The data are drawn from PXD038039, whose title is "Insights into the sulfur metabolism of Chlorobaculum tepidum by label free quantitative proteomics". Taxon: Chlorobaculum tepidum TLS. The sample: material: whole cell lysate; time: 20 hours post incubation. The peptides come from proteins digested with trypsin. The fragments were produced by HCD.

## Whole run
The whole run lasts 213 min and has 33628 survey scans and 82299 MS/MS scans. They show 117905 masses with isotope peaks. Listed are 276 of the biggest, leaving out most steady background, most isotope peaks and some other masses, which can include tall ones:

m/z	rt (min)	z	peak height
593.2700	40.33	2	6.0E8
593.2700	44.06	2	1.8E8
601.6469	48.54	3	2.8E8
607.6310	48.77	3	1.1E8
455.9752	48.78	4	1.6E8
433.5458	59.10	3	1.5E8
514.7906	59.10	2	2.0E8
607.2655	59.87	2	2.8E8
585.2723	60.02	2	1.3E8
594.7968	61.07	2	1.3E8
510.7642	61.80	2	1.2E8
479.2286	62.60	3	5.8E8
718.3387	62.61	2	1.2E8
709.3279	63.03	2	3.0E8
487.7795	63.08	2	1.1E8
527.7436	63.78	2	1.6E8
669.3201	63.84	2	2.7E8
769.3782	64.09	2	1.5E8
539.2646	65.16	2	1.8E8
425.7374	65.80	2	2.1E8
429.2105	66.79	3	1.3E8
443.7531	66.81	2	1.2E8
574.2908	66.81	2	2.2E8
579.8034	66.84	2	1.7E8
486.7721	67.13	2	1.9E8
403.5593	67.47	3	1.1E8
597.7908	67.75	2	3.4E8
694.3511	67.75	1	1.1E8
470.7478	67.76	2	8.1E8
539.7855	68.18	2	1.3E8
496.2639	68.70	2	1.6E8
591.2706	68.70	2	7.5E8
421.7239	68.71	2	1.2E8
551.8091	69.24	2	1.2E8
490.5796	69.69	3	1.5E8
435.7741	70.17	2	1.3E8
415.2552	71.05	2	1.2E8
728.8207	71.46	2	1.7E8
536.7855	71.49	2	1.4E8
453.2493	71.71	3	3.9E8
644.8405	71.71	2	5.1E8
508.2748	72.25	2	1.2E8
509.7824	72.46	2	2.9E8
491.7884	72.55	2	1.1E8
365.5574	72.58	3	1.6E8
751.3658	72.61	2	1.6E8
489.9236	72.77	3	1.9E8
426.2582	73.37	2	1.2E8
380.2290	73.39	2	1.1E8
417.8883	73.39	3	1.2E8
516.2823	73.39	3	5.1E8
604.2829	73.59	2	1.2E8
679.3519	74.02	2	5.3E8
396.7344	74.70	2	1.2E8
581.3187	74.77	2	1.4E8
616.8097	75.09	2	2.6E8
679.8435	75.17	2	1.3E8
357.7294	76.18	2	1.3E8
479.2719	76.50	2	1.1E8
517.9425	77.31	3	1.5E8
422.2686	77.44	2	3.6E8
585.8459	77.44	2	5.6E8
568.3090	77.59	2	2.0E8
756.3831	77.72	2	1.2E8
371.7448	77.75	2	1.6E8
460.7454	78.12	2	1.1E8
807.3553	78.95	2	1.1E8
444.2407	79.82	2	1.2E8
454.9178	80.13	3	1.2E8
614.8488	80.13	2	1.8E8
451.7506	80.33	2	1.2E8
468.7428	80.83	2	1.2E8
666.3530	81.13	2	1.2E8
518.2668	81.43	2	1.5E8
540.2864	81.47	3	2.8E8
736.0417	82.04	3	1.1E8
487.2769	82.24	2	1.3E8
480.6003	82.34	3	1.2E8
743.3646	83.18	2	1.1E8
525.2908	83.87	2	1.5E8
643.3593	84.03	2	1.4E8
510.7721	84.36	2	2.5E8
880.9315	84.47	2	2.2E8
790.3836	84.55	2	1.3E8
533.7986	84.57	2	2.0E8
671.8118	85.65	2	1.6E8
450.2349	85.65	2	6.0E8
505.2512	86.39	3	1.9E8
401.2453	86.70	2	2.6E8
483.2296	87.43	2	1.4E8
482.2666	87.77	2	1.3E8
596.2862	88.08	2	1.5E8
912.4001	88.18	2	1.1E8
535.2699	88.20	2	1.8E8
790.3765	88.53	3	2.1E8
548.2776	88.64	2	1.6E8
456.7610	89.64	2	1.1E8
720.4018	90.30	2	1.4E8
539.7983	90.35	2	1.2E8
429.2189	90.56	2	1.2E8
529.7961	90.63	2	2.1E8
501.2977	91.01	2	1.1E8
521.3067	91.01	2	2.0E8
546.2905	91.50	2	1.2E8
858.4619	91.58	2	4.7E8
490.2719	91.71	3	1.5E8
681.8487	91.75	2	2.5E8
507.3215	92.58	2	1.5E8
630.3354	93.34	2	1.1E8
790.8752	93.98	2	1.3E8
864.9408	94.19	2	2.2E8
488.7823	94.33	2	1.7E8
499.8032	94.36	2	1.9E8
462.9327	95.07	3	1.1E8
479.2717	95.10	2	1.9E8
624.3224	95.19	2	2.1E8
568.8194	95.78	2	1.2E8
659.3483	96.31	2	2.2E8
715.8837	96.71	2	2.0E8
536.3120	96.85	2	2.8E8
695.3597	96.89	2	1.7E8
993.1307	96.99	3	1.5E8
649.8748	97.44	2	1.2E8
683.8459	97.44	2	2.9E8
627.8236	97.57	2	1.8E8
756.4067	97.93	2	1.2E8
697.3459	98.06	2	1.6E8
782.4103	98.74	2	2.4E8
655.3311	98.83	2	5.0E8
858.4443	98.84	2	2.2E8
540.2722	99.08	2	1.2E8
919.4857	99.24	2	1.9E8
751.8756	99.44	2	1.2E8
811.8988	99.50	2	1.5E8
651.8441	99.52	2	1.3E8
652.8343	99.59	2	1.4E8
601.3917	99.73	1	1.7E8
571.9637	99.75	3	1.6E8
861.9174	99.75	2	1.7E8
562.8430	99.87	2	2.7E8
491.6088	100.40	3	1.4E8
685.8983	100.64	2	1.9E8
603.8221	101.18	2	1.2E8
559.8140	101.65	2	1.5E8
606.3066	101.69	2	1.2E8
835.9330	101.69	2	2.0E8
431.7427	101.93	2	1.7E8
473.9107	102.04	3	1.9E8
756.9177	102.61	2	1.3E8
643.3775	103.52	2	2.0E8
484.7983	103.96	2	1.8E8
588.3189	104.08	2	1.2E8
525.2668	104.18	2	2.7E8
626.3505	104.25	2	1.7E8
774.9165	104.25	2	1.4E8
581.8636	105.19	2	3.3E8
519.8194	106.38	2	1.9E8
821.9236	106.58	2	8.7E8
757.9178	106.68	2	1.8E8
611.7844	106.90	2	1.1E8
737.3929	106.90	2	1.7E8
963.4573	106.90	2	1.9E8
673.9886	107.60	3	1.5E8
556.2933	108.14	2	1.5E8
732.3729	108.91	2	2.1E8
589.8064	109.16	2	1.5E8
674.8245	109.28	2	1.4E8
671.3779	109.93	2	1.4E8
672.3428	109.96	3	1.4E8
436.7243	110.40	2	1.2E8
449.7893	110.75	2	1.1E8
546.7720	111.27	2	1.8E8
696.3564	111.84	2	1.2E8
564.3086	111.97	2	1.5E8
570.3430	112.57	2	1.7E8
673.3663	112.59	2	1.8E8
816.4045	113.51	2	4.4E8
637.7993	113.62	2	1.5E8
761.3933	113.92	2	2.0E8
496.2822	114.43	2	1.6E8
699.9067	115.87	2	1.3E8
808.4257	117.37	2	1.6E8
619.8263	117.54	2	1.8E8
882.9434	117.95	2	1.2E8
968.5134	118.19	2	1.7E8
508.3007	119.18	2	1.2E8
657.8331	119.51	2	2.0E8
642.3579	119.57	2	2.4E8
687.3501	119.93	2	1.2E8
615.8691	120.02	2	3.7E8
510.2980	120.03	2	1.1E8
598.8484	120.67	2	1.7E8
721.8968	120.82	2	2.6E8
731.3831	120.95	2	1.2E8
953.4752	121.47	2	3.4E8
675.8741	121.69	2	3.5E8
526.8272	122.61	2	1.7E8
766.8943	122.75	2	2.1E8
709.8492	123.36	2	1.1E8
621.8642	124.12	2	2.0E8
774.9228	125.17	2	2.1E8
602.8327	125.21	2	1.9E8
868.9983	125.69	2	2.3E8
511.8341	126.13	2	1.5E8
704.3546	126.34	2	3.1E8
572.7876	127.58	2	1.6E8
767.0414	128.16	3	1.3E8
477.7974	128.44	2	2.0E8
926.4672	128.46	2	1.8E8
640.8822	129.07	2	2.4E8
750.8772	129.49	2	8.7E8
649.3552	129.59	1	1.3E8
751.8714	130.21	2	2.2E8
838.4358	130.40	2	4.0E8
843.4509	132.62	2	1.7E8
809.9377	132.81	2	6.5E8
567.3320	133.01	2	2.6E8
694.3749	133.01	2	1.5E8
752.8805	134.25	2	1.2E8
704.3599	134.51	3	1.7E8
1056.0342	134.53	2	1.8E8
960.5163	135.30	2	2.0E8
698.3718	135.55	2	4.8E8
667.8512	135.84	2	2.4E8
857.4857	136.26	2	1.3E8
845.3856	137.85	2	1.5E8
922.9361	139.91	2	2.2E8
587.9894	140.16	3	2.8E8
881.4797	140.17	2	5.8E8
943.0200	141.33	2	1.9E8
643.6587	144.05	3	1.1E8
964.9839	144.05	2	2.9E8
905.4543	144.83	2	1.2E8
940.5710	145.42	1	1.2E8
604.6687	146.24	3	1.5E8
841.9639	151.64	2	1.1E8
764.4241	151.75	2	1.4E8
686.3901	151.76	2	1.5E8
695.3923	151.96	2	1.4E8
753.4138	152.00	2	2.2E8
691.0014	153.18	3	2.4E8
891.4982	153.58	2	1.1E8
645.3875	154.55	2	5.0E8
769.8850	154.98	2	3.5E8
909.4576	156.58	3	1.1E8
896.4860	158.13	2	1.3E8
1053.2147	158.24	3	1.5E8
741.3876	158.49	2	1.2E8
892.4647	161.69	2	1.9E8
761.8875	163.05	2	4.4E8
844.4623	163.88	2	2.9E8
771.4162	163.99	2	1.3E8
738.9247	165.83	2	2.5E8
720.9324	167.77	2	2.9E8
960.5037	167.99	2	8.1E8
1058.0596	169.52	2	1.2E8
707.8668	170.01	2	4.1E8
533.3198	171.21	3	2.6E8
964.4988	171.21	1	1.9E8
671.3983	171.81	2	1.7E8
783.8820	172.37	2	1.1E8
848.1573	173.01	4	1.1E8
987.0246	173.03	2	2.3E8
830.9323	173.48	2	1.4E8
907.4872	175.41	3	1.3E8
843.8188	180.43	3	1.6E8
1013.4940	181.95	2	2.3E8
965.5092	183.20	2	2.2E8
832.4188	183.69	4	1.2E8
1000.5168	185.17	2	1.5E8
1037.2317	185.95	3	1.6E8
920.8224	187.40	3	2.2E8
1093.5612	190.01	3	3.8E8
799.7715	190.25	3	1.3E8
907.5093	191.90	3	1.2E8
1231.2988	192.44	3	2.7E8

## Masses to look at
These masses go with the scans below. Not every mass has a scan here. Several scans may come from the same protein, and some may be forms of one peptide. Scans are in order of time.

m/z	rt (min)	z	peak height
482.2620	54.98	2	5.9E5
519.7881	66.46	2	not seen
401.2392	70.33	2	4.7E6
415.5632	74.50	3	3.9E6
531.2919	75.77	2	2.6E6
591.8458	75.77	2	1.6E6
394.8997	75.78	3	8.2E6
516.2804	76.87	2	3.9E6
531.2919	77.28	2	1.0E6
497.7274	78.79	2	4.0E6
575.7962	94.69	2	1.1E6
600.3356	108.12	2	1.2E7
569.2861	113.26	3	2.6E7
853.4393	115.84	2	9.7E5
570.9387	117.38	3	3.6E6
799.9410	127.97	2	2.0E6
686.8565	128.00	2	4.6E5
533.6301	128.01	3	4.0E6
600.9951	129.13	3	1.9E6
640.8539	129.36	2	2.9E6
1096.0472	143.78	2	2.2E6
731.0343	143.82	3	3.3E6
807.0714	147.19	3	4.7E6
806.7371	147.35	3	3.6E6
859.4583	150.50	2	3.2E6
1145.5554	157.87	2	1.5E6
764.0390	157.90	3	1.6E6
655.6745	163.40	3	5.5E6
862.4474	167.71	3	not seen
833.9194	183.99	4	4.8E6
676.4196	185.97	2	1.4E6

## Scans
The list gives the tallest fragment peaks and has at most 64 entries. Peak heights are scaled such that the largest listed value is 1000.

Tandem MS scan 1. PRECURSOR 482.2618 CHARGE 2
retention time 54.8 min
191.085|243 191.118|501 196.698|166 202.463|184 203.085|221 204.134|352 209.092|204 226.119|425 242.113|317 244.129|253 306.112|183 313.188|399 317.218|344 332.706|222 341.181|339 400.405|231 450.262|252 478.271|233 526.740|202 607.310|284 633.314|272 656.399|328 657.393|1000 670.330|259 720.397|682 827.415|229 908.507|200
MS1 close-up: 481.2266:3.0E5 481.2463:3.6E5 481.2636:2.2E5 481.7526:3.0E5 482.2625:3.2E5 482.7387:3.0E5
Putative peptide: DKLEM[Oxidation]LAK
Probability: 0.90
Alternatives: none
Ions assigned: y6 (720.397), b2-H2O (226.119), y6-CH4SO (656.399), y5 (607.310), b2 (244.129), precursor-CH4SO++ (450.262), y4 (478.271)

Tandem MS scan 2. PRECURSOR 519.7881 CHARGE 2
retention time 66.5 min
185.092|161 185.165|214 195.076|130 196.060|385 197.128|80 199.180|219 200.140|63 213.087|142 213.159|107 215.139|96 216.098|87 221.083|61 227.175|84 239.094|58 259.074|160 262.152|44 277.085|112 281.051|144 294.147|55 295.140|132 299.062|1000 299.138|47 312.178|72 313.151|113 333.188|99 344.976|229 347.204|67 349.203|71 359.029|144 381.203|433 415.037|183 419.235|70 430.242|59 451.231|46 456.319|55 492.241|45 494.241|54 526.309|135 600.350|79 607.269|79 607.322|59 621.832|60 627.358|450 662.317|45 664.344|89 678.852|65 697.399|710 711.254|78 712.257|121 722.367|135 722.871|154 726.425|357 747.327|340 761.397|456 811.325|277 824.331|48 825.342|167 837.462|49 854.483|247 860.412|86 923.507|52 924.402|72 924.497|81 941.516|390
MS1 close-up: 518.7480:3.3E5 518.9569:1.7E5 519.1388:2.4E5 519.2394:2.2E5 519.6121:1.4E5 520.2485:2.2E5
Putative peptide: PSQVTTIHR
Probability: 0.99
Alternatives: none
Ions assigned: y5 (627.358), y8 (941.516), y6 (726.425), y7 (854.483), b2 (185.092), y4 (526.309), b3-H2O (295.140), b3 (313.151), y8-NH3 (924.497), y2 (312.178), y7-NH3++ (419.235), y8-H2O (923.507), y7-NH3 (837.462)

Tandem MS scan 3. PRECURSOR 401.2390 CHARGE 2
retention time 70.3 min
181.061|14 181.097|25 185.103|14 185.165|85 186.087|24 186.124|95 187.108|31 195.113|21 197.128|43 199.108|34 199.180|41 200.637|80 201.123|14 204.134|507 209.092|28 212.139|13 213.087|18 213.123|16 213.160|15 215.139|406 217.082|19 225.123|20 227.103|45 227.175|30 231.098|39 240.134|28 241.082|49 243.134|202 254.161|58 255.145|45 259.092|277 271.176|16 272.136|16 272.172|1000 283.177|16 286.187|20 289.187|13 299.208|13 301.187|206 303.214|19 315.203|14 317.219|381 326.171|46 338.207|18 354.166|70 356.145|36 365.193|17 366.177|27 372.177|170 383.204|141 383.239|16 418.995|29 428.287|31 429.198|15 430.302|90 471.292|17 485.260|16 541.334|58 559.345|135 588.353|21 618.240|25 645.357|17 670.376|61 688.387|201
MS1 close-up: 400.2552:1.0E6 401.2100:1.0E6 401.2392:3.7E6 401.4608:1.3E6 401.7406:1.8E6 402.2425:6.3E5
Putative peptide: IEEILGK
Probability: 0.95
Alternatives: none
Ions assigned: y2 (204.134), a2 (215.139), y3 (317.219), internal EE (259.092), b2 (243.134), y6 (688.387), b3 (372.177), y5 (559.345), y2-H2O (186.124), y4 (430.302), b3-H2O (354.166), y6-H2O (670.376), y5-H2O (541.334), internal EE-H2O (241.082), internal IL-CO (199.180), internal EE-CO (231.098), y2-NH3 (187.108), internal IL (227.175), b2-H2O (225.123), b4 (485.260), y3-H2O (299.208)

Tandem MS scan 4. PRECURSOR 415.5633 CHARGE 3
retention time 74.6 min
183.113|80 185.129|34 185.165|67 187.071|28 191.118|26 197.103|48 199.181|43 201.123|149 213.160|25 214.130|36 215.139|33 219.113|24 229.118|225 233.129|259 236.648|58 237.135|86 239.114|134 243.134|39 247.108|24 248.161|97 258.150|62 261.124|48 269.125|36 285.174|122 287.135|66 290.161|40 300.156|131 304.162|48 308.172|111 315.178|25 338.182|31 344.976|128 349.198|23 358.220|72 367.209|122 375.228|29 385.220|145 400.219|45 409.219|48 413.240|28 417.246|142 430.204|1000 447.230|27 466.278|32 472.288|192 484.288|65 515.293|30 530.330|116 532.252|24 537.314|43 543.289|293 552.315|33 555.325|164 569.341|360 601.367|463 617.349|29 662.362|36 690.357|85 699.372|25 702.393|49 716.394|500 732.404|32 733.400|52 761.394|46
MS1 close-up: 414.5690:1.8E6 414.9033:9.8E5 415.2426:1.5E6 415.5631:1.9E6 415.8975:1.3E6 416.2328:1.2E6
Putative peptide: GRTDIFAVHTK
Probability: 0.99
Alternatives: none
Ions assigned: b4 (430.204), b5 (543.289), y5 (555.325), y3 (385.220), y3-H2O (367.209), internal AVH (308.172), y2 (248.161), b6 (690.357), y4 (484.288), a7 (733.400), y6 (702.393), b2-NH3 (197.103), internal AVHT (409.219), b7 (761.394), y5-H2O (537.314), a6 (662.362), b2 (214.130), y4-H2O (466.278), internal VHT (338.182), a5 (515.293), b3 (315.178)
Likely co-fragmented peptide: IDALIER (2+, m/z 415.24): b2 (229.118), b3 (300.156), y2 (304.162), b4 (413.240), y3 (417.246), y4 (530.330), y5 (601.367), y6 (716.394)

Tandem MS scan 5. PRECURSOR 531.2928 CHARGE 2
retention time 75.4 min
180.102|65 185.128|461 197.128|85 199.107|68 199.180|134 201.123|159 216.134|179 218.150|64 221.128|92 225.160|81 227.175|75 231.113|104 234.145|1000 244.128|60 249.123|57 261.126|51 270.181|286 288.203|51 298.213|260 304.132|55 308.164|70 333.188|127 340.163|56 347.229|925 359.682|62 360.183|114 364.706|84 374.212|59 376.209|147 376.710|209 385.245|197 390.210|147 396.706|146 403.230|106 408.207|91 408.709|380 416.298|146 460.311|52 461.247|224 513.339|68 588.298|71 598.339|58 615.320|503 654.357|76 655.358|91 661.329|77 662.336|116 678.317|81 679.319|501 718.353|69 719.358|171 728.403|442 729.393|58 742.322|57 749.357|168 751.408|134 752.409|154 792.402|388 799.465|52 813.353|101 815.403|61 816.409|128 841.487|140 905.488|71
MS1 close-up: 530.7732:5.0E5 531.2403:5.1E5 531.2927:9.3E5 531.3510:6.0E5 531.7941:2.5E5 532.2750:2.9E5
Putative peptide: GVILM[Oxidation]AATNR
Probability: 0.99
Alternatives: none
Ions assigned: y6-CH4SO (615.320), y6 (679.319), y7-CH4SO (728.403), y7 (792.402), b3 (270.181), y4 (461.247), y3 (390.210), y7++ (396.706), y8-CH4SO (841.487), y7-CH4SO++ (364.706), y8 (905.488), y6-CH4SO++ (308.164), y6++ (340.163)

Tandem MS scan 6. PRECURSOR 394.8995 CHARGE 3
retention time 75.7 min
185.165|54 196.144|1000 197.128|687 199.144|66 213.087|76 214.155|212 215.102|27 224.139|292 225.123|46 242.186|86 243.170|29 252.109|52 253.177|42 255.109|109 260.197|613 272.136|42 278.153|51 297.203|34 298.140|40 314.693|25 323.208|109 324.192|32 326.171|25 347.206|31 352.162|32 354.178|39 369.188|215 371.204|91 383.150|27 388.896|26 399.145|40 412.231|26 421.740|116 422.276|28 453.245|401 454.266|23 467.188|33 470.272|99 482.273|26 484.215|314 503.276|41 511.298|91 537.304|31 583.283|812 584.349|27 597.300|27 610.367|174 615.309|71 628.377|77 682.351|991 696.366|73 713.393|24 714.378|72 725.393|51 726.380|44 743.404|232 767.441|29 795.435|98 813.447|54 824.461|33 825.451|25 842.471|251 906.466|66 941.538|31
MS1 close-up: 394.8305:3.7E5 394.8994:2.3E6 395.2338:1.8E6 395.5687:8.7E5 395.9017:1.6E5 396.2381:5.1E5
Putative peptide: QIVVDRPDLK
Probability: 0.99
Alternatives: none
Ions assigned: y2 (260.197), b8-H2O++ (453.245), internal DRPD (484.215), b2-H2O (224.139), y7 (842.471), y6 (743.404), internal DRP (369.188), a2 (214.155), y5-H2O (610.367), y7++ (421.740), b3-H2O (323.208), internal VVDR (470.272), internal VDR (371.204), y2-H2O (242.186), y5 (628.377), b8-NH3 (906.466), y6-H2O (725.393), b2-NH3 (225.123), y6-NH3 (726.380), y7-H2O (824.461), b3-NH3 (324.192), y8 (941.538), b5-H2O (537.304), b6-H2O++ (347.206), y2-NH3 (243.170), b4-H2O (422.276), internal RPDL (482.273), precursor-H2O+++ (388.896), y5++ (314.693), y7-NH3 (825.451), internal PDL (326.171), y4-H2O (454.266)

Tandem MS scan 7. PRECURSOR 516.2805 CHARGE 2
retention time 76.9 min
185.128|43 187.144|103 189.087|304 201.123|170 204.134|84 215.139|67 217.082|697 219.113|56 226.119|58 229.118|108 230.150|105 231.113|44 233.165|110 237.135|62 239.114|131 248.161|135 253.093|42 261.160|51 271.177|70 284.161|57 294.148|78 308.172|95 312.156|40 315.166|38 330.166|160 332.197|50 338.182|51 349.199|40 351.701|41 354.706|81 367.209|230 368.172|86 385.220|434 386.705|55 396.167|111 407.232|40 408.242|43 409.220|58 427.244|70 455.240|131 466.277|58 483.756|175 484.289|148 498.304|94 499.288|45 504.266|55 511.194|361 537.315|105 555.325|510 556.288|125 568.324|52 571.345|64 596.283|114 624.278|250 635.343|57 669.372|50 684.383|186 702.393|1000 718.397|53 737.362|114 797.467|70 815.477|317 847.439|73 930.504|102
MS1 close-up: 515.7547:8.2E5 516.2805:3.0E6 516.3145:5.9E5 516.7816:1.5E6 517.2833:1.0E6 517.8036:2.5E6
Relative to scan 4, the neutral mass is about 213.12 Da lighter. Recurring here: scan 4's y2, y3, y4, y5 and y6. Moved by the same mass: that scan's b4 to 217.082 (b2 here), b5 to 330.166 (b3 here).
Putative peptide: TDIFAVHTK
Probability: 0.99
Alternatives: none
Ions assigned: y6 (702.393), b2 (217.082), y5 (555.325), y3 (385.220), y7 (815.477), a2 (189.087), y3-H2O (367.209), y6-H2O (684.383), internal DI-CO (201.123), b3 (330.166), y4 (484.289), y2 (248.161), internal FAVH (455.240), internal HT (239.114), internal IF-CO (233.165), internal DI (229.118), y2-H2O (230.150), y5-H2O (537.315), y8 (930.504), internal AVH (308.172), y7-H2O (797.467), internal VH (237.135), internal AVHT (409.220), y4-H2O (466.277), internal FA (219.113), internal VHT (338.182), internal IF (261.160), internal IFA (332.197), y7++ (408.242), y6++ (351.701), b3-H2O (312.156)

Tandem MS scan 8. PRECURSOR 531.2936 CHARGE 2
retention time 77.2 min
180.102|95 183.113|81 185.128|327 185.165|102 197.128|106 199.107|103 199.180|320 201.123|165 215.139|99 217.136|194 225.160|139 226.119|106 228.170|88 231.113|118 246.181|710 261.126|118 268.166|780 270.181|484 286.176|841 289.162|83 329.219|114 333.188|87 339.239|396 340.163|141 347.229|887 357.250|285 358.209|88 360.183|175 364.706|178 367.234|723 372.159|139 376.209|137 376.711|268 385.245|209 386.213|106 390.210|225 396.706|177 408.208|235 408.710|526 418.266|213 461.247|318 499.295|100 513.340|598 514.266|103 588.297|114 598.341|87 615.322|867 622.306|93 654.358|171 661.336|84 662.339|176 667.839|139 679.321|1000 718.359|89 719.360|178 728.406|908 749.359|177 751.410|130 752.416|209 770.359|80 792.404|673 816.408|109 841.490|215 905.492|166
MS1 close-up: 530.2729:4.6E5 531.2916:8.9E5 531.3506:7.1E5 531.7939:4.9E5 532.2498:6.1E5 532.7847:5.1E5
The same precursor as scan 5, but 2 min later. Recurring here: that scan's b3, y3, y4, y6, y6++, y7, y7++ and y8.
Putative peptide: GVILM[Oxidation]AATNR
Probability: 0.99
Alternatives: none
Ions assigned: y6 (679.321), y7-CH4SO (728.406), y6-CH4SO (615.322), y7 (792.404), b3 (270.181), y4 (461.247), y3 (390.210), y8-CH4SO (841.490), y7-CH4SO++ (364.706), y7++ (396.706), b7-H2O (654.358), y8 (905.492), y6++ (340.163), precursor-CH4SO++ (499.295), y2 (289.162)

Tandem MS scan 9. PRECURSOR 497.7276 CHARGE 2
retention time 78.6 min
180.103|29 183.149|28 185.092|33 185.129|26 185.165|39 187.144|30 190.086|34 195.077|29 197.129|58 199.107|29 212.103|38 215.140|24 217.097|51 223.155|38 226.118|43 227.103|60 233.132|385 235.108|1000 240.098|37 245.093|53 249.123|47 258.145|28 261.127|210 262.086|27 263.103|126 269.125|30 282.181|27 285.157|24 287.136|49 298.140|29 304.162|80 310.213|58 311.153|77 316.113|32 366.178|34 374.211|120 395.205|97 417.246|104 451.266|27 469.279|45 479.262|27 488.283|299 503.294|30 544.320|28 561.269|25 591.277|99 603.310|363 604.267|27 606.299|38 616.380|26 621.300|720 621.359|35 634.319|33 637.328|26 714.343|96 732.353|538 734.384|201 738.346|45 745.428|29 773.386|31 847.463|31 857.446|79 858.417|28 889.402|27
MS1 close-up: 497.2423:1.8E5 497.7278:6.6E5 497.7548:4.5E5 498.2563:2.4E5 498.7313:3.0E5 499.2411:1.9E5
Putative peptide: DFEDAIER
Probability: 0.99
Alternatives: none
Ions assigned: a2 (235.108), y6 (732.353), y5 (603.310), y4 (488.283), b2 (263.103), y3 (417.246), y6-H2O (714.343), y2 (304.162), b2-H2O (245.093), y2-NH3 (287.136), internal EDA (316.113), internal AI (185.129)
Likely co-fragmented peptide: M[Oxidation]IIPEYGR (2+, m/z 497.75): b2 (261.127), b3 (374.211), y3 (395.205), y5 (621.300), y6 (734.384), y7 (847.463)

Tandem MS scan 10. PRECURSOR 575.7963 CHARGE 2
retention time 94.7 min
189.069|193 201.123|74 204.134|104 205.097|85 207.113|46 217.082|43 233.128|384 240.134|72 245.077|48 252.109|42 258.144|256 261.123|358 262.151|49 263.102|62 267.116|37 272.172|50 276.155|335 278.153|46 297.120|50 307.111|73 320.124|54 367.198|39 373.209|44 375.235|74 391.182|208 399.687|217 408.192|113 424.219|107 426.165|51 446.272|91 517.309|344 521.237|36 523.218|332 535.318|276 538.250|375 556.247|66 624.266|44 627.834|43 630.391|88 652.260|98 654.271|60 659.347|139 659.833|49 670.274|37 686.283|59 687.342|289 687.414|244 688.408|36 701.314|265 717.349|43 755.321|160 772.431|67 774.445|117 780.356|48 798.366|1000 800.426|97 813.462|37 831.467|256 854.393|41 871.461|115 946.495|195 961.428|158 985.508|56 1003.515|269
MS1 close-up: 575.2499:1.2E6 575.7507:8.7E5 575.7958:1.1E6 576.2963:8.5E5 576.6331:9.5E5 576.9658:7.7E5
Putative peptide: FGDGSGIAALSR
Probability: 0.99
Alternatives: none
Ions assigned: y5 (517.309), y11 (1003.515), internal SGI (258.144), y9 (831.467), y7 (687.414), y10 (946.495), y8 (774.445), y4 (446.272), y6 (630.391), b2 (205.097), y3 (375.235), internal SGI-H2O (240.134), y11-H2O (985.508), b3 (320.124), y2 (262.151), y9-H2O (813.462)
Likely co-fragmented peptide: GMYPYFDEK (2+, m/z 575.25): b2 (189.069), y2 (276.155), y3 (391.182), y4 (538.250), y5 (701.314), y6 (798.366), y7 (961.428)

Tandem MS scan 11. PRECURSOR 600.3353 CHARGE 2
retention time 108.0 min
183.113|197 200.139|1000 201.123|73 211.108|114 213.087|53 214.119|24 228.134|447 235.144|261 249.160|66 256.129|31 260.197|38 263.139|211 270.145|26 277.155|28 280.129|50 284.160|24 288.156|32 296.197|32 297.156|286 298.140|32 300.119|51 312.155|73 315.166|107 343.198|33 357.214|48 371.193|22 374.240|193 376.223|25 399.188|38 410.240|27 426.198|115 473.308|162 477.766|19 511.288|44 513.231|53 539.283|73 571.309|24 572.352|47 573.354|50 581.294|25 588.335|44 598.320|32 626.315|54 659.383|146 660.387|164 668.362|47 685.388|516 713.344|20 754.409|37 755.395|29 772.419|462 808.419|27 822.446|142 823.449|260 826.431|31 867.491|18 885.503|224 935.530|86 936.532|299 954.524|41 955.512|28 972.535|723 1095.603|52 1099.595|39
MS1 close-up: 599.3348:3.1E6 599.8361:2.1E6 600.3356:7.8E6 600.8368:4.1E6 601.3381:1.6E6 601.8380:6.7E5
Putative peptide: NLSLSPDVNLK
Probability: 0.99
Alternatives: none
Ions assigned: a2 (200.139), y9 (972.535), y6 (685.388), y7 (772.419), b2 (228.134), b3-H2O (297.156), y8 (885.503), internal LS-H2O (183.113), y3 (374.240), y4 (473.308), internal PDVN (426.198), b2-NH3 (211.108), b3 (315.166), internal LS (201.123), internal PDV (312.155), internal PD (213.087), internal SPD (300.119), y3-NH3 (357.214), y6-NH3 (668.362), y5 (588.335), y9-H2O (954.524), y2 (260.197), internal SPDV (399.188), y7-H2O (754.409), y6++ (343.198), internal SLS (288.156), b3-NH3 (298.140), b8 (826.431), y7-NH3 (755.395), y9-NH3 (955.512), b4-H2O (410.240), b8-H2O (808.419), internal SLS-H2O (270.145), y5-NH3 (571.309), internal VN (214.119), y9-H2O++ (477.766), y8-H2O (867.491)
Likely co-fragmented peptide: VYLYSGAGLVR (2+, m/z 599.34): b2 (263.139), b3 (376.223), b4 (539.283), y6 (572.352), b5 (626.315), y7 (659.383), y8 (822.446), y9 (935.530)

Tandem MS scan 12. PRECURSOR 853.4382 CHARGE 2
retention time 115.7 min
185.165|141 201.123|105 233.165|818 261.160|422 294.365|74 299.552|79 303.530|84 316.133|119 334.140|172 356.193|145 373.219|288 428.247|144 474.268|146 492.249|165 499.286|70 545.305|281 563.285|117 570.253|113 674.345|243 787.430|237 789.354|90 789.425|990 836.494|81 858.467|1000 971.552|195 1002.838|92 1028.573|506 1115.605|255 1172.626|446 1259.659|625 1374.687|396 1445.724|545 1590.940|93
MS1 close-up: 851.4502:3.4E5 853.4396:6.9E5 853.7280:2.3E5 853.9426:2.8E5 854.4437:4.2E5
Putative peptide: LFADSGSGIALEATPTR
Probability: 0.99
Alternatives: none
Ions assigned: y8 (858.467), a2 (233.165), y13 (1259.659), y15 (1445.724), y10 (1028.573), y12 (1172.626), b2 (261.160), y14 (1374.687), y3 (373.219), y5 (545.305), y11 (1115.605), y6 (674.345), y7 (787.430), y9 (971.552), internal FAD (334.140), y4 (474.268), y3-NH3 (356.193)

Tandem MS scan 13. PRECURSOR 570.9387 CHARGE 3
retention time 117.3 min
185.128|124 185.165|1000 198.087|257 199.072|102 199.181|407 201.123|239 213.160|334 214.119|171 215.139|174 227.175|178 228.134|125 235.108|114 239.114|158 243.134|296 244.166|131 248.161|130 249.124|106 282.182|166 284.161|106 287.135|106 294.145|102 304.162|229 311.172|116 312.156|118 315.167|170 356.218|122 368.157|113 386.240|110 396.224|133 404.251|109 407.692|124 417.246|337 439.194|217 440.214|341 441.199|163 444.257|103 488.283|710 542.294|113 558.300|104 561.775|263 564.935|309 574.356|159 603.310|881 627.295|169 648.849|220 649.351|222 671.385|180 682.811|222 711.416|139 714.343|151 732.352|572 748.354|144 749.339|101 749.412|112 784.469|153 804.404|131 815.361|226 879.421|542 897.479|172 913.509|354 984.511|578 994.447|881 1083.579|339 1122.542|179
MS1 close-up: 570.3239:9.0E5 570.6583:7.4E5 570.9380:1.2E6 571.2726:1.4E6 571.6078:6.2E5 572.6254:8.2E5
Relative to scan 9, the neutral mass is about 716.35 Da heavier. Recurring here: scan 9's y2, y3, y4, y5 and y6.
Putative peptide: QSIEMKDFEDAIER
Probability: 0.99
Alternatives: none
Ions assigned: y5 (603.310), y8 (994.447), y4 (488.283), y6 (732.352), y7 (879.421), y7++ (440.214), y3 (417.246), precursor-H2O+++ (564.935), internal IE (243.134), y9++ (561.775), b2-H2O (198.087), internal SI (201.123), y2 (304.162), b7-NH3 (815.361), y11-H2O++ (682.811), y9 (1122.542), internal IE-CO (215.139), y10++ (627.295), b4-NH3 (441.199), y6-H2O (714.343), y12++ (748.354), internal AI (185.128), b7-H2O++ (407.692), b3-NH3 (312.156), b3-H2O (311.172), y2-NH3 (287.135), b2-NH3 (199.072)
Likely co-fragmented peptide: VISLGGVVSGEHGIGVTK (3+, m/z 570.32): b2 (213.160), y2 (248.161), y4 (404.251), y6 (574.356), y7 (711.416), y9 (897.479), y10 (984.511), y11 (1083.579)

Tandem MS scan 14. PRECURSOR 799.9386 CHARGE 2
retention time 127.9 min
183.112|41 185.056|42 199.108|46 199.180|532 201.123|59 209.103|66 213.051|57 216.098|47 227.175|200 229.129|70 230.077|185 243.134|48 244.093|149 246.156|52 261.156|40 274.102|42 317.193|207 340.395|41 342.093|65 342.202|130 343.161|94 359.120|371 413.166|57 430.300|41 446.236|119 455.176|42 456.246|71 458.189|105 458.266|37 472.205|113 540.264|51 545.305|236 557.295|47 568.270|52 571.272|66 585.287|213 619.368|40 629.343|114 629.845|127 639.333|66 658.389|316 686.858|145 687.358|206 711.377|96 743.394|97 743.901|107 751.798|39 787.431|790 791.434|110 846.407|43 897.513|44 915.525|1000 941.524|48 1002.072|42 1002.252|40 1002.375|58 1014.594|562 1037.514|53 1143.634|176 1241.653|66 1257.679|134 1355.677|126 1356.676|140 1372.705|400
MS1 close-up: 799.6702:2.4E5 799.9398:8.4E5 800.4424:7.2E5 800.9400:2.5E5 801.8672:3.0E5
Putative peptide: LIDNEVKEIVEAAR
Probability: 0.99
Alternatives: none
Ions assigned: y8 (915.525), y7 (787.431), y9 (1014.594), a2 (199.180), y12 (1372.705), internal DNE (359.120), y6 (658.389), y5 (545.305), b5 (585.287), y3 (317.193), y12++ isotope (687.358), b2 (227.175), internal DN (230.077), y10 (1143.634), internal NE (244.093), y12++ (686.858), y12-NH3 isotope (1356.676), y11 (1257.679), b3 (342.202), y11++ isotope (629.845), y12-NH3 (1355.677), y4 (446.236), y11++ (629.343), internal IDNE (472.205), precursor-NH3++ (791.434), y13++ isotope (743.901), internal DNEV (458.189), y13++ (743.394), internal IDN (343.161), b4 (456.246), y2-NH3 (229.129), y2 (246.156), internal EI (243.134), a5 (557.295), internal NE-CO (216.098), y8-H2O (897.513), y8++ (458.266)

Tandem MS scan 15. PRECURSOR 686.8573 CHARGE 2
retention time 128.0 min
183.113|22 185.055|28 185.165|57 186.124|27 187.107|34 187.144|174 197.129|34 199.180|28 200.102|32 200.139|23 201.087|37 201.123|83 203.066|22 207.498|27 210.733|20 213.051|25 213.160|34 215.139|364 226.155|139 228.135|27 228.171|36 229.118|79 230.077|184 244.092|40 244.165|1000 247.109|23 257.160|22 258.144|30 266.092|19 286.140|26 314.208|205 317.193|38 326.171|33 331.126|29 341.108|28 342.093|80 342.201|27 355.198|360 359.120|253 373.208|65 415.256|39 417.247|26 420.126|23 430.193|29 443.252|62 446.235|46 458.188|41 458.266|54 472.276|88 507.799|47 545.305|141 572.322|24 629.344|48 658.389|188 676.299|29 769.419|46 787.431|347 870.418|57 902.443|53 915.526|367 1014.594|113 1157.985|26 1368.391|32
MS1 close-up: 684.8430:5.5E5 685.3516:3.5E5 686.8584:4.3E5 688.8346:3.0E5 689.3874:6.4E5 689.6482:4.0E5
Against scan 14, the neutral mass is about 226.16 Da lighter. The two peak together, so the shorter may have broken off the longer in the ion source. Recurring here: that scan's y4, y5, y6, y7, y8, y8++, y9 and y11++. Moved by the same mass: that scan's b4 to 230.077 (b2 here), b5 to 359.120 (b3 here).
Putative peptide: DNEVKEIVEAAR
Probability: 0.99
Alternatives: none
Ions assigned: y8 (915.526), y7 (787.431), b3 (359.120), y6 (658.389), b2 (230.077), y5 (545.305), y9 (1014.594), b3-NH3 (342.093), y8++ (458.266), y11++ (629.344), y9++ (507.799), y4 (446.235), y7-H2O (769.419), b4 (458.188), y3 (317.193), a3 (331.126), a4 (430.193), b3-H2O (341.108), internal EIV (342.201), b2-NH3 (213.051), y10++ (572.322)

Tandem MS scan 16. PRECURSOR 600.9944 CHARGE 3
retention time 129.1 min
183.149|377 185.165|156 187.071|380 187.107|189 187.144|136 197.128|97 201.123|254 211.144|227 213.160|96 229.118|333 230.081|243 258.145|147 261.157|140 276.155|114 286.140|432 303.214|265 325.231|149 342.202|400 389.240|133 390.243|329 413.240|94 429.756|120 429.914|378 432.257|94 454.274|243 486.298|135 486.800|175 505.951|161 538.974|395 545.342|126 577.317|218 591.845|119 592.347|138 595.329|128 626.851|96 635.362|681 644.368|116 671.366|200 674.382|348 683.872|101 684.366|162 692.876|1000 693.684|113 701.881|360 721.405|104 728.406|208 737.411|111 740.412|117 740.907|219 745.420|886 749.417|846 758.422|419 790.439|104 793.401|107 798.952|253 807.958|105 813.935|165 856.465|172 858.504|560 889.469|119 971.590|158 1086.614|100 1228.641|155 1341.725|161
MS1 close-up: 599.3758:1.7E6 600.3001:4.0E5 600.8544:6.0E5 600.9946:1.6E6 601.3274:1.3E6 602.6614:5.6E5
Putative peptide: ADVLDSALLRPGRFDR
Probability: 0.90
Alternatives: none
Ions assigned: y12-H2O++ (692.876), y13-H2O++ (749.417), y11-H2O++ (635.362), b3 (286.140), y13++ (758.422), y14+++ (538.974), b2 (187.071), y12++ (701.881), y14-H2O++ (798.952), y15+++ (577.317), y15-H2O++ (856.465), b15++ (813.935), y13+++ (505.951), a3 (258.145), y10-H2O++ isotope (592.347), y10-H2O++ (591.845), y11++ (644.368), y14++ (807.958)

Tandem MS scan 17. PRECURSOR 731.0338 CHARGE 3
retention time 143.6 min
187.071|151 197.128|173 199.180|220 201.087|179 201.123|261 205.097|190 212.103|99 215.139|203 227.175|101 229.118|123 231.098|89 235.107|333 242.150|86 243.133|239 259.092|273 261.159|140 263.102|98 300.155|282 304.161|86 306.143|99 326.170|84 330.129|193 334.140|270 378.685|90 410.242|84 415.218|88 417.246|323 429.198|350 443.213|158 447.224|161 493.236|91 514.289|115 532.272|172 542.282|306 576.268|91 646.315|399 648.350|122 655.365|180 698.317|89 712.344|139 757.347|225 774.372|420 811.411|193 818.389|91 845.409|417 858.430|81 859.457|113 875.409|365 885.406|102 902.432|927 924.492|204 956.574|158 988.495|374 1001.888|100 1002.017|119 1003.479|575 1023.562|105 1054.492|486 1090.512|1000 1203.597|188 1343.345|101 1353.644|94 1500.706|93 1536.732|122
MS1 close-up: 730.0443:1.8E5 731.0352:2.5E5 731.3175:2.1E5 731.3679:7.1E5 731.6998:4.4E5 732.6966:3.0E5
Putative peptide: VAEEIIFGEISTGAQNDLER
Probability: 0.98
Alternatives: none
Ions assigned: y10 (1090.512), y8 (902.432), y9 (1003.479), y6 (774.372), y7 (845.409), y5 (646.315), b9 (988.495), b4 (429.198), y3 (417.246), b5 (542.282), b3 (300.155), internal EE (259.092), internal FGE (334.140), internal IS (201.123), internal EI (243.133), y6-NH3 (757.347), internal II-CO (199.180), internal EI-CO (215.139), internal AEE (330.129), internal FG (205.097), y11 (1203.597), b6 (655.365), internal AE (201.087), y4 (532.272), internal IFGE (447.224), internal AEEI (443.213), internal GE (187.071), internal IF (261.159), internal DL (229.118), y14 (1536.732), a5 (514.289), b8 (859.457), y8-NH3 (885.406), internal II (227.175), y9-H2O++ (493.236), y6-H2O++ (378.685), internal EE-CO (231.098), y2 (304.161)

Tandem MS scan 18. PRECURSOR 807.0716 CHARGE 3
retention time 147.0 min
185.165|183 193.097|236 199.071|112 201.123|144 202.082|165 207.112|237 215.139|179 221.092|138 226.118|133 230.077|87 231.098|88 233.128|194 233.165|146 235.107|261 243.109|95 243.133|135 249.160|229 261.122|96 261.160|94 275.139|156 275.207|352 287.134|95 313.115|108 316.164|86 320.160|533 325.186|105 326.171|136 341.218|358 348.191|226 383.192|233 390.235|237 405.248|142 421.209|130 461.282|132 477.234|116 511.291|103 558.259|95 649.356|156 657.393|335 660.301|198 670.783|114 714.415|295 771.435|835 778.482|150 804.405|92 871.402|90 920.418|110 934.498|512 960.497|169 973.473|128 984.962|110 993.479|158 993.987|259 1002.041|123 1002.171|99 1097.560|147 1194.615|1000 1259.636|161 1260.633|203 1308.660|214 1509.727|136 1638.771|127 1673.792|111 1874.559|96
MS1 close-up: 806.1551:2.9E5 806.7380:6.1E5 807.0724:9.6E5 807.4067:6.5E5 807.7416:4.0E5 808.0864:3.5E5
Putative peptide: VGYLSFLESNNPYYGGPGIDKK via the M+1 peak
Probability: 0.99
Alternatives: none
Ions assigned: y11 (1194.615), y8 (771.435), b3 (320.160), y9 (934.498), y2 (275.207), y6 (657.393), y7 (714.415), internal SF (235.107), y18++ isotope (993.987), internal SF-CO (207.112), y3 (390.235), internal GY-CO (193.097), internal PGID (383.192), internal LSF (348.191), y12 (1308.660), internal PY-CO (233.128), internal LE-CO (215.139), internal SN (202.082), y18++ (993.479), y10 (1097.560), internal FL-CO (233.165), internal LS (201.123), internal GY (221.092), y14 (1509.727), internal LE (243.133), internal GYLS (421.209), y15 (1638.771), internal SFLE (477.234), y18-NH3++ (984.962), internal GPGI (325.186), internal PGIDK (511.291), internal PY (261.122), internal FL (261.160)

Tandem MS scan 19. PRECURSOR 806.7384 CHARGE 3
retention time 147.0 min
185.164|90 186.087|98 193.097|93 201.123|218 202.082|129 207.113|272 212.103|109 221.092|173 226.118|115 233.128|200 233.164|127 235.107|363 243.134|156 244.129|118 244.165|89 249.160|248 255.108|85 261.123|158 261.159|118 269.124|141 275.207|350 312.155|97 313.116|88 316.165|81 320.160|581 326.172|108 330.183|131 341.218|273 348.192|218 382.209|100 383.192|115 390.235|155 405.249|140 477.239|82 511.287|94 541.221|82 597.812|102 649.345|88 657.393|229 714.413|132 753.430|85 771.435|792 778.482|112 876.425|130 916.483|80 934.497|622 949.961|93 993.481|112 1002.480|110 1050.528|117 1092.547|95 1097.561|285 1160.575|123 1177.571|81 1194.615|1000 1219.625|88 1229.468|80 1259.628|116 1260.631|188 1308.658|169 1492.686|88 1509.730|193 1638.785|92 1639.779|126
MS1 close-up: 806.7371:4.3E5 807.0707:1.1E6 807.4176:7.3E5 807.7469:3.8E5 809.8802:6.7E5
Putative peptide: VGYLSFLESNNPYYGGPGIDKK
Probability: 0.99
Alternatives: none
Ions assigned: y11 (1194.615), y8 (771.435), y9 (934.497), b3 (320.160), internal SF (235.107), y2 (275.207), y10 (1097.561), internal SF-CO (207.113), y6 (657.393), internal LS (201.123), internal LSF (348.192), internal PY-CO (233.128), y14 (1509.730), internal GY (221.092), y12 (1308.658), internal PY (261.123), internal LE (243.134), y3 (390.235), internal GGPG (269.124), y7 (714.413), internal LSF-H2O (330.183), y16++ (876.425), internal SN (202.082), internal FL-CO (233.164), y15 isotope (1639.779), internal DK (244.129), internal FL (261.159), internal PGID (383.192), y18++ (993.481), internal NP (212.103), y11++ (597.812), internal PGIDK (511.287), y17++ (949.961), internal GY-CO (193.097), y15 (1638.785), y8-H2O (753.430), y9-H2O (916.483)

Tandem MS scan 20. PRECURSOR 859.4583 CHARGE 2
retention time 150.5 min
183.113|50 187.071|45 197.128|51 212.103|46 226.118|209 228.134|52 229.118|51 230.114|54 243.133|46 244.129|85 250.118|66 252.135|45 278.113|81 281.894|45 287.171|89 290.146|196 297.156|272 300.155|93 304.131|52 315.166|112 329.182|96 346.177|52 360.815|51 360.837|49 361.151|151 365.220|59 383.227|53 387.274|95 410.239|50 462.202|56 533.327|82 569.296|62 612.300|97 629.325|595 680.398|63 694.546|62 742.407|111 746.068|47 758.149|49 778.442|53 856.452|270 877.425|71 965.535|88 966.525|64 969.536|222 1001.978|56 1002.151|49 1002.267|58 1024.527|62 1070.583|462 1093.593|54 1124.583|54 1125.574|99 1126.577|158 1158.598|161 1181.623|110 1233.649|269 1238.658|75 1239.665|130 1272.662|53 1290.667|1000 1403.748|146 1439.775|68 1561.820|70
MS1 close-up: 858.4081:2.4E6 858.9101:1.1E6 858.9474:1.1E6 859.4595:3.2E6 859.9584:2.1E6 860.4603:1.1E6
Putative peptide: GVSALGYTLNIPLEDR
Probability: 0.99
Alternatives: none
Ions assigned: y11 (1290.667), y5 (629.325), y9 (1070.583), b4-H2O (297.156), y7 (856.452), y10 (1233.649), y8 (969.536), b3-H2O (226.118), y2 (290.146), y12 (1403.748), b4 (315.166), y6 (742.407), y5-NH3 (612.300), internal TLN (329.182), a4 (287.171), b3 (244.129), y14 (1561.820), y11-H2O (1272.662), internal LN (228.134), b5-H2O (410.239), internal LE (243.133)

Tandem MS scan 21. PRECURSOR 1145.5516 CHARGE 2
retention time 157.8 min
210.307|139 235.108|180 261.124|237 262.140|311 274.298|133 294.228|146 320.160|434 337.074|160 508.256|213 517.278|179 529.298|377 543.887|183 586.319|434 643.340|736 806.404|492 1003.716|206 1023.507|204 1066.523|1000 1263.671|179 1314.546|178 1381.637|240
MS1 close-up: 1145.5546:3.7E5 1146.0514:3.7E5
Compared with scan 19, this peptide measures about 128.10 Da lighter. Recurring here: scan 19's b3. Shifted by that mass: that scan's y6 to 529.298 (y5 here), y7 to 586.319 (y6 here), y8 to 643.340 (y7 here), y9 to 806.404 (y8 here), y11 to 1066.523 (y10 here).
Putative peptide: VGYLSFLESNNPYYGGPGIDK
Probability: 0.90
Alternatives: none
Ions assigned: y10 (1066.523), y7 (643.340), y8 (806.404), y6 (586.319), b3 (320.160), y5 (529.298), y2 (262.140), y13 (1381.637), internal PY (261.124), internal SF (235.108)

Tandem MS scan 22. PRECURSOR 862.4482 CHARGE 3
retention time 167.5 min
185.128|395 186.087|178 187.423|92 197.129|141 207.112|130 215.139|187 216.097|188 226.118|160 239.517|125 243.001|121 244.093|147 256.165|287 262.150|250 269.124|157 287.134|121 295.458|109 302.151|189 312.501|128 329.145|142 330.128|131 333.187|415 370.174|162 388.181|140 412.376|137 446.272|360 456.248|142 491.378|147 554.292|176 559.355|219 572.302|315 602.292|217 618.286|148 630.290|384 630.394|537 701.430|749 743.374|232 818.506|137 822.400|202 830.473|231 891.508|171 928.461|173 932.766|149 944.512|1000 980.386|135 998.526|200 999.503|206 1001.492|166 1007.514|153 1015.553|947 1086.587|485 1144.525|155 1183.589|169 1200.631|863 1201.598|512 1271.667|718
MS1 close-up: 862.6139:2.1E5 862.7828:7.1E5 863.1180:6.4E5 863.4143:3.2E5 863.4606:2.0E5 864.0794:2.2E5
Putative peptide: ALASQTPGFAGAEIANAANEAALLASR
Probability: 0.99
Alternatives: none
Ions assigned: y9 (944.512), y10 (1015.553), y12 (1200.631), y7 (701.430), y13 (1271.667), y6 (630.394), y11 (1086.587), y3 (333.187), b2 (185.128), y4 (446.272), b6 (572.302), b3 (256.165), y2 (262.150), y8 (830.473), y5 (559.355), y10-NH3 (998.526), internal PGF (302.151), internal SQ (216.097), internal AN (186.087), b6-H2O (554.292), internal ASQ-H2O (269.124), y21++ (1007.514), internal NE (244.093), internal AGAE (329.145), internal ASQT (388.181), internal ASQ (287.134)

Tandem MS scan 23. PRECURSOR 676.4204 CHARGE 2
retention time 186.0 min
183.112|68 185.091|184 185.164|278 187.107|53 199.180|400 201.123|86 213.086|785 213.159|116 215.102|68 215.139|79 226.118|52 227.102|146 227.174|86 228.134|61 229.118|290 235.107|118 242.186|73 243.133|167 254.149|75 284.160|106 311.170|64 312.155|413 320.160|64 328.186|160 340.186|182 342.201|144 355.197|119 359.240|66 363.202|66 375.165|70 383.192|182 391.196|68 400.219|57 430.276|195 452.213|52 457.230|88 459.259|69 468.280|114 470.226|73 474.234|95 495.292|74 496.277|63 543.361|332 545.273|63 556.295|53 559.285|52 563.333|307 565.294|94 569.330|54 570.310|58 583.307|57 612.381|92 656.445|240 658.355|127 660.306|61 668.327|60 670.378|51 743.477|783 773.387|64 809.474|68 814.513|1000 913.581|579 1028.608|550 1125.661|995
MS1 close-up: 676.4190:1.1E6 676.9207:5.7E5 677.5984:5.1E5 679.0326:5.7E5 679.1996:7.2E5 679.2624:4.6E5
Putative peptide: LLPDVASLIAALR
Probability: 0.99
Alternatives: none
Ions assigned: y8 (814.513), y11 (1125.661), internal PD (213.086), y7 (743.477), y9 (913.581), y10 (1028.608), internal PDV (312.155), a2 (199.180), y5 (543.361), y11++ (563.333), y6 (656.445), y4 (430.276), internal PD-CO (185.091), internal PDVA (383.192), internal SL (201.123), b2 (227.174), internal PDVAS (470.226), internal DV (215.102), internal SL-H2O (183.112), b8 (809.474), y3 (359.240), internal PDVASL (583.307), internal DV-CO (187.107)

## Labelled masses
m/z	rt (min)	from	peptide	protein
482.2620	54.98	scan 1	DKLEM[Oxidation]LAK	ftsH-1
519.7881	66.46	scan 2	PSQVTTIHR	recD
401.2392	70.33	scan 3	IEEILGK	ftsH-1
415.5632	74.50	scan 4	GRTDIFAVHTK	ftsH-1
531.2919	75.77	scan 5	GVILM[Oxidation]AATNR	ftsH-1
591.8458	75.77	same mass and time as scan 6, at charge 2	QIVVDRPDLK	ftsH-1
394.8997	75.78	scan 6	QIVVDRPDLK	ftsH-1
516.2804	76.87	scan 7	TDIFAVHTK	ftsH-1
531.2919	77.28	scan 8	GVILM[Oxidation]AATNR	ftsH-1
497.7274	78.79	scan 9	DFEDAIER	ftsH-1
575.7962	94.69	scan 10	FGDGSGIAALSR	recD
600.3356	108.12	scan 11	NLSLSPDVNLK	ftsH-1
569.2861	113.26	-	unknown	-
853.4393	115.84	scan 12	LFADSGSGIALEATPTR	recD
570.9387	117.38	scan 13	QSIEMKDFEDAIER	ftsH-1
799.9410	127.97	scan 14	LIDNEVKEIVEAAR	ftsH-1
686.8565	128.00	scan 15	DNEVKEIVEAAR	ftsH-1
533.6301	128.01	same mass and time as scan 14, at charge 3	LIDNEVKEIVEAAR	ftsH-1
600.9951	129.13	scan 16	ADVLDSALLRPGRFDR	ftsH-1
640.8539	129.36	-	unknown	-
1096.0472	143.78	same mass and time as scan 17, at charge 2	VAEEIIFGEISTGAQNDLER	ftsH-1
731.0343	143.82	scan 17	VAEEIIFGEISTGAQNDLER	ftsH-1
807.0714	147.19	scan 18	VGYLSFLESNNPYYGGPGIDKK via the M+1 peak	ftsH-1
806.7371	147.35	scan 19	VGYLSFLESNNPYYGGPGIDKK	ftsH-1
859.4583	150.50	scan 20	GVSALGYTLNIPLEDR	ftsH-1
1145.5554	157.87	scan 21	VGYLSFLESNNPYYGGPGIDK	ftsH-1
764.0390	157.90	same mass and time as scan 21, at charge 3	VGYLSFLESNNPYYGGPGIDK	ftsH-1
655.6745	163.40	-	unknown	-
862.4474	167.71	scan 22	ALASQTPGFAGAEIANAANEAALLASR	ftsH-1
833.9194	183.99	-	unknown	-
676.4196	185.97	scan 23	LLPDVASLIAALR	recD

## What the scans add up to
- Scans 1, 3, 4, 5, 6, 7, 8, 9, 11, 13, 14, 15, 16, 17, 18, 19, 20, 21 and 22: 17 peptides of ATP-dependent zinc metalloprotease FtsH (ftsH-1, Q8KG41). These scans cover residues 336-420, 424-437, 486-501, 521-540, 558-579, 587-600, 612-619 and 632-638 of its 706 residues.
- Scans 2, 10, 12 and 23: 4 peptides of RecBCD enzyme subunit RecD (recD, Q8KDI0). These scans cover residues 67-79, 231-239, 334-345 and 358-374 of its 577 residues.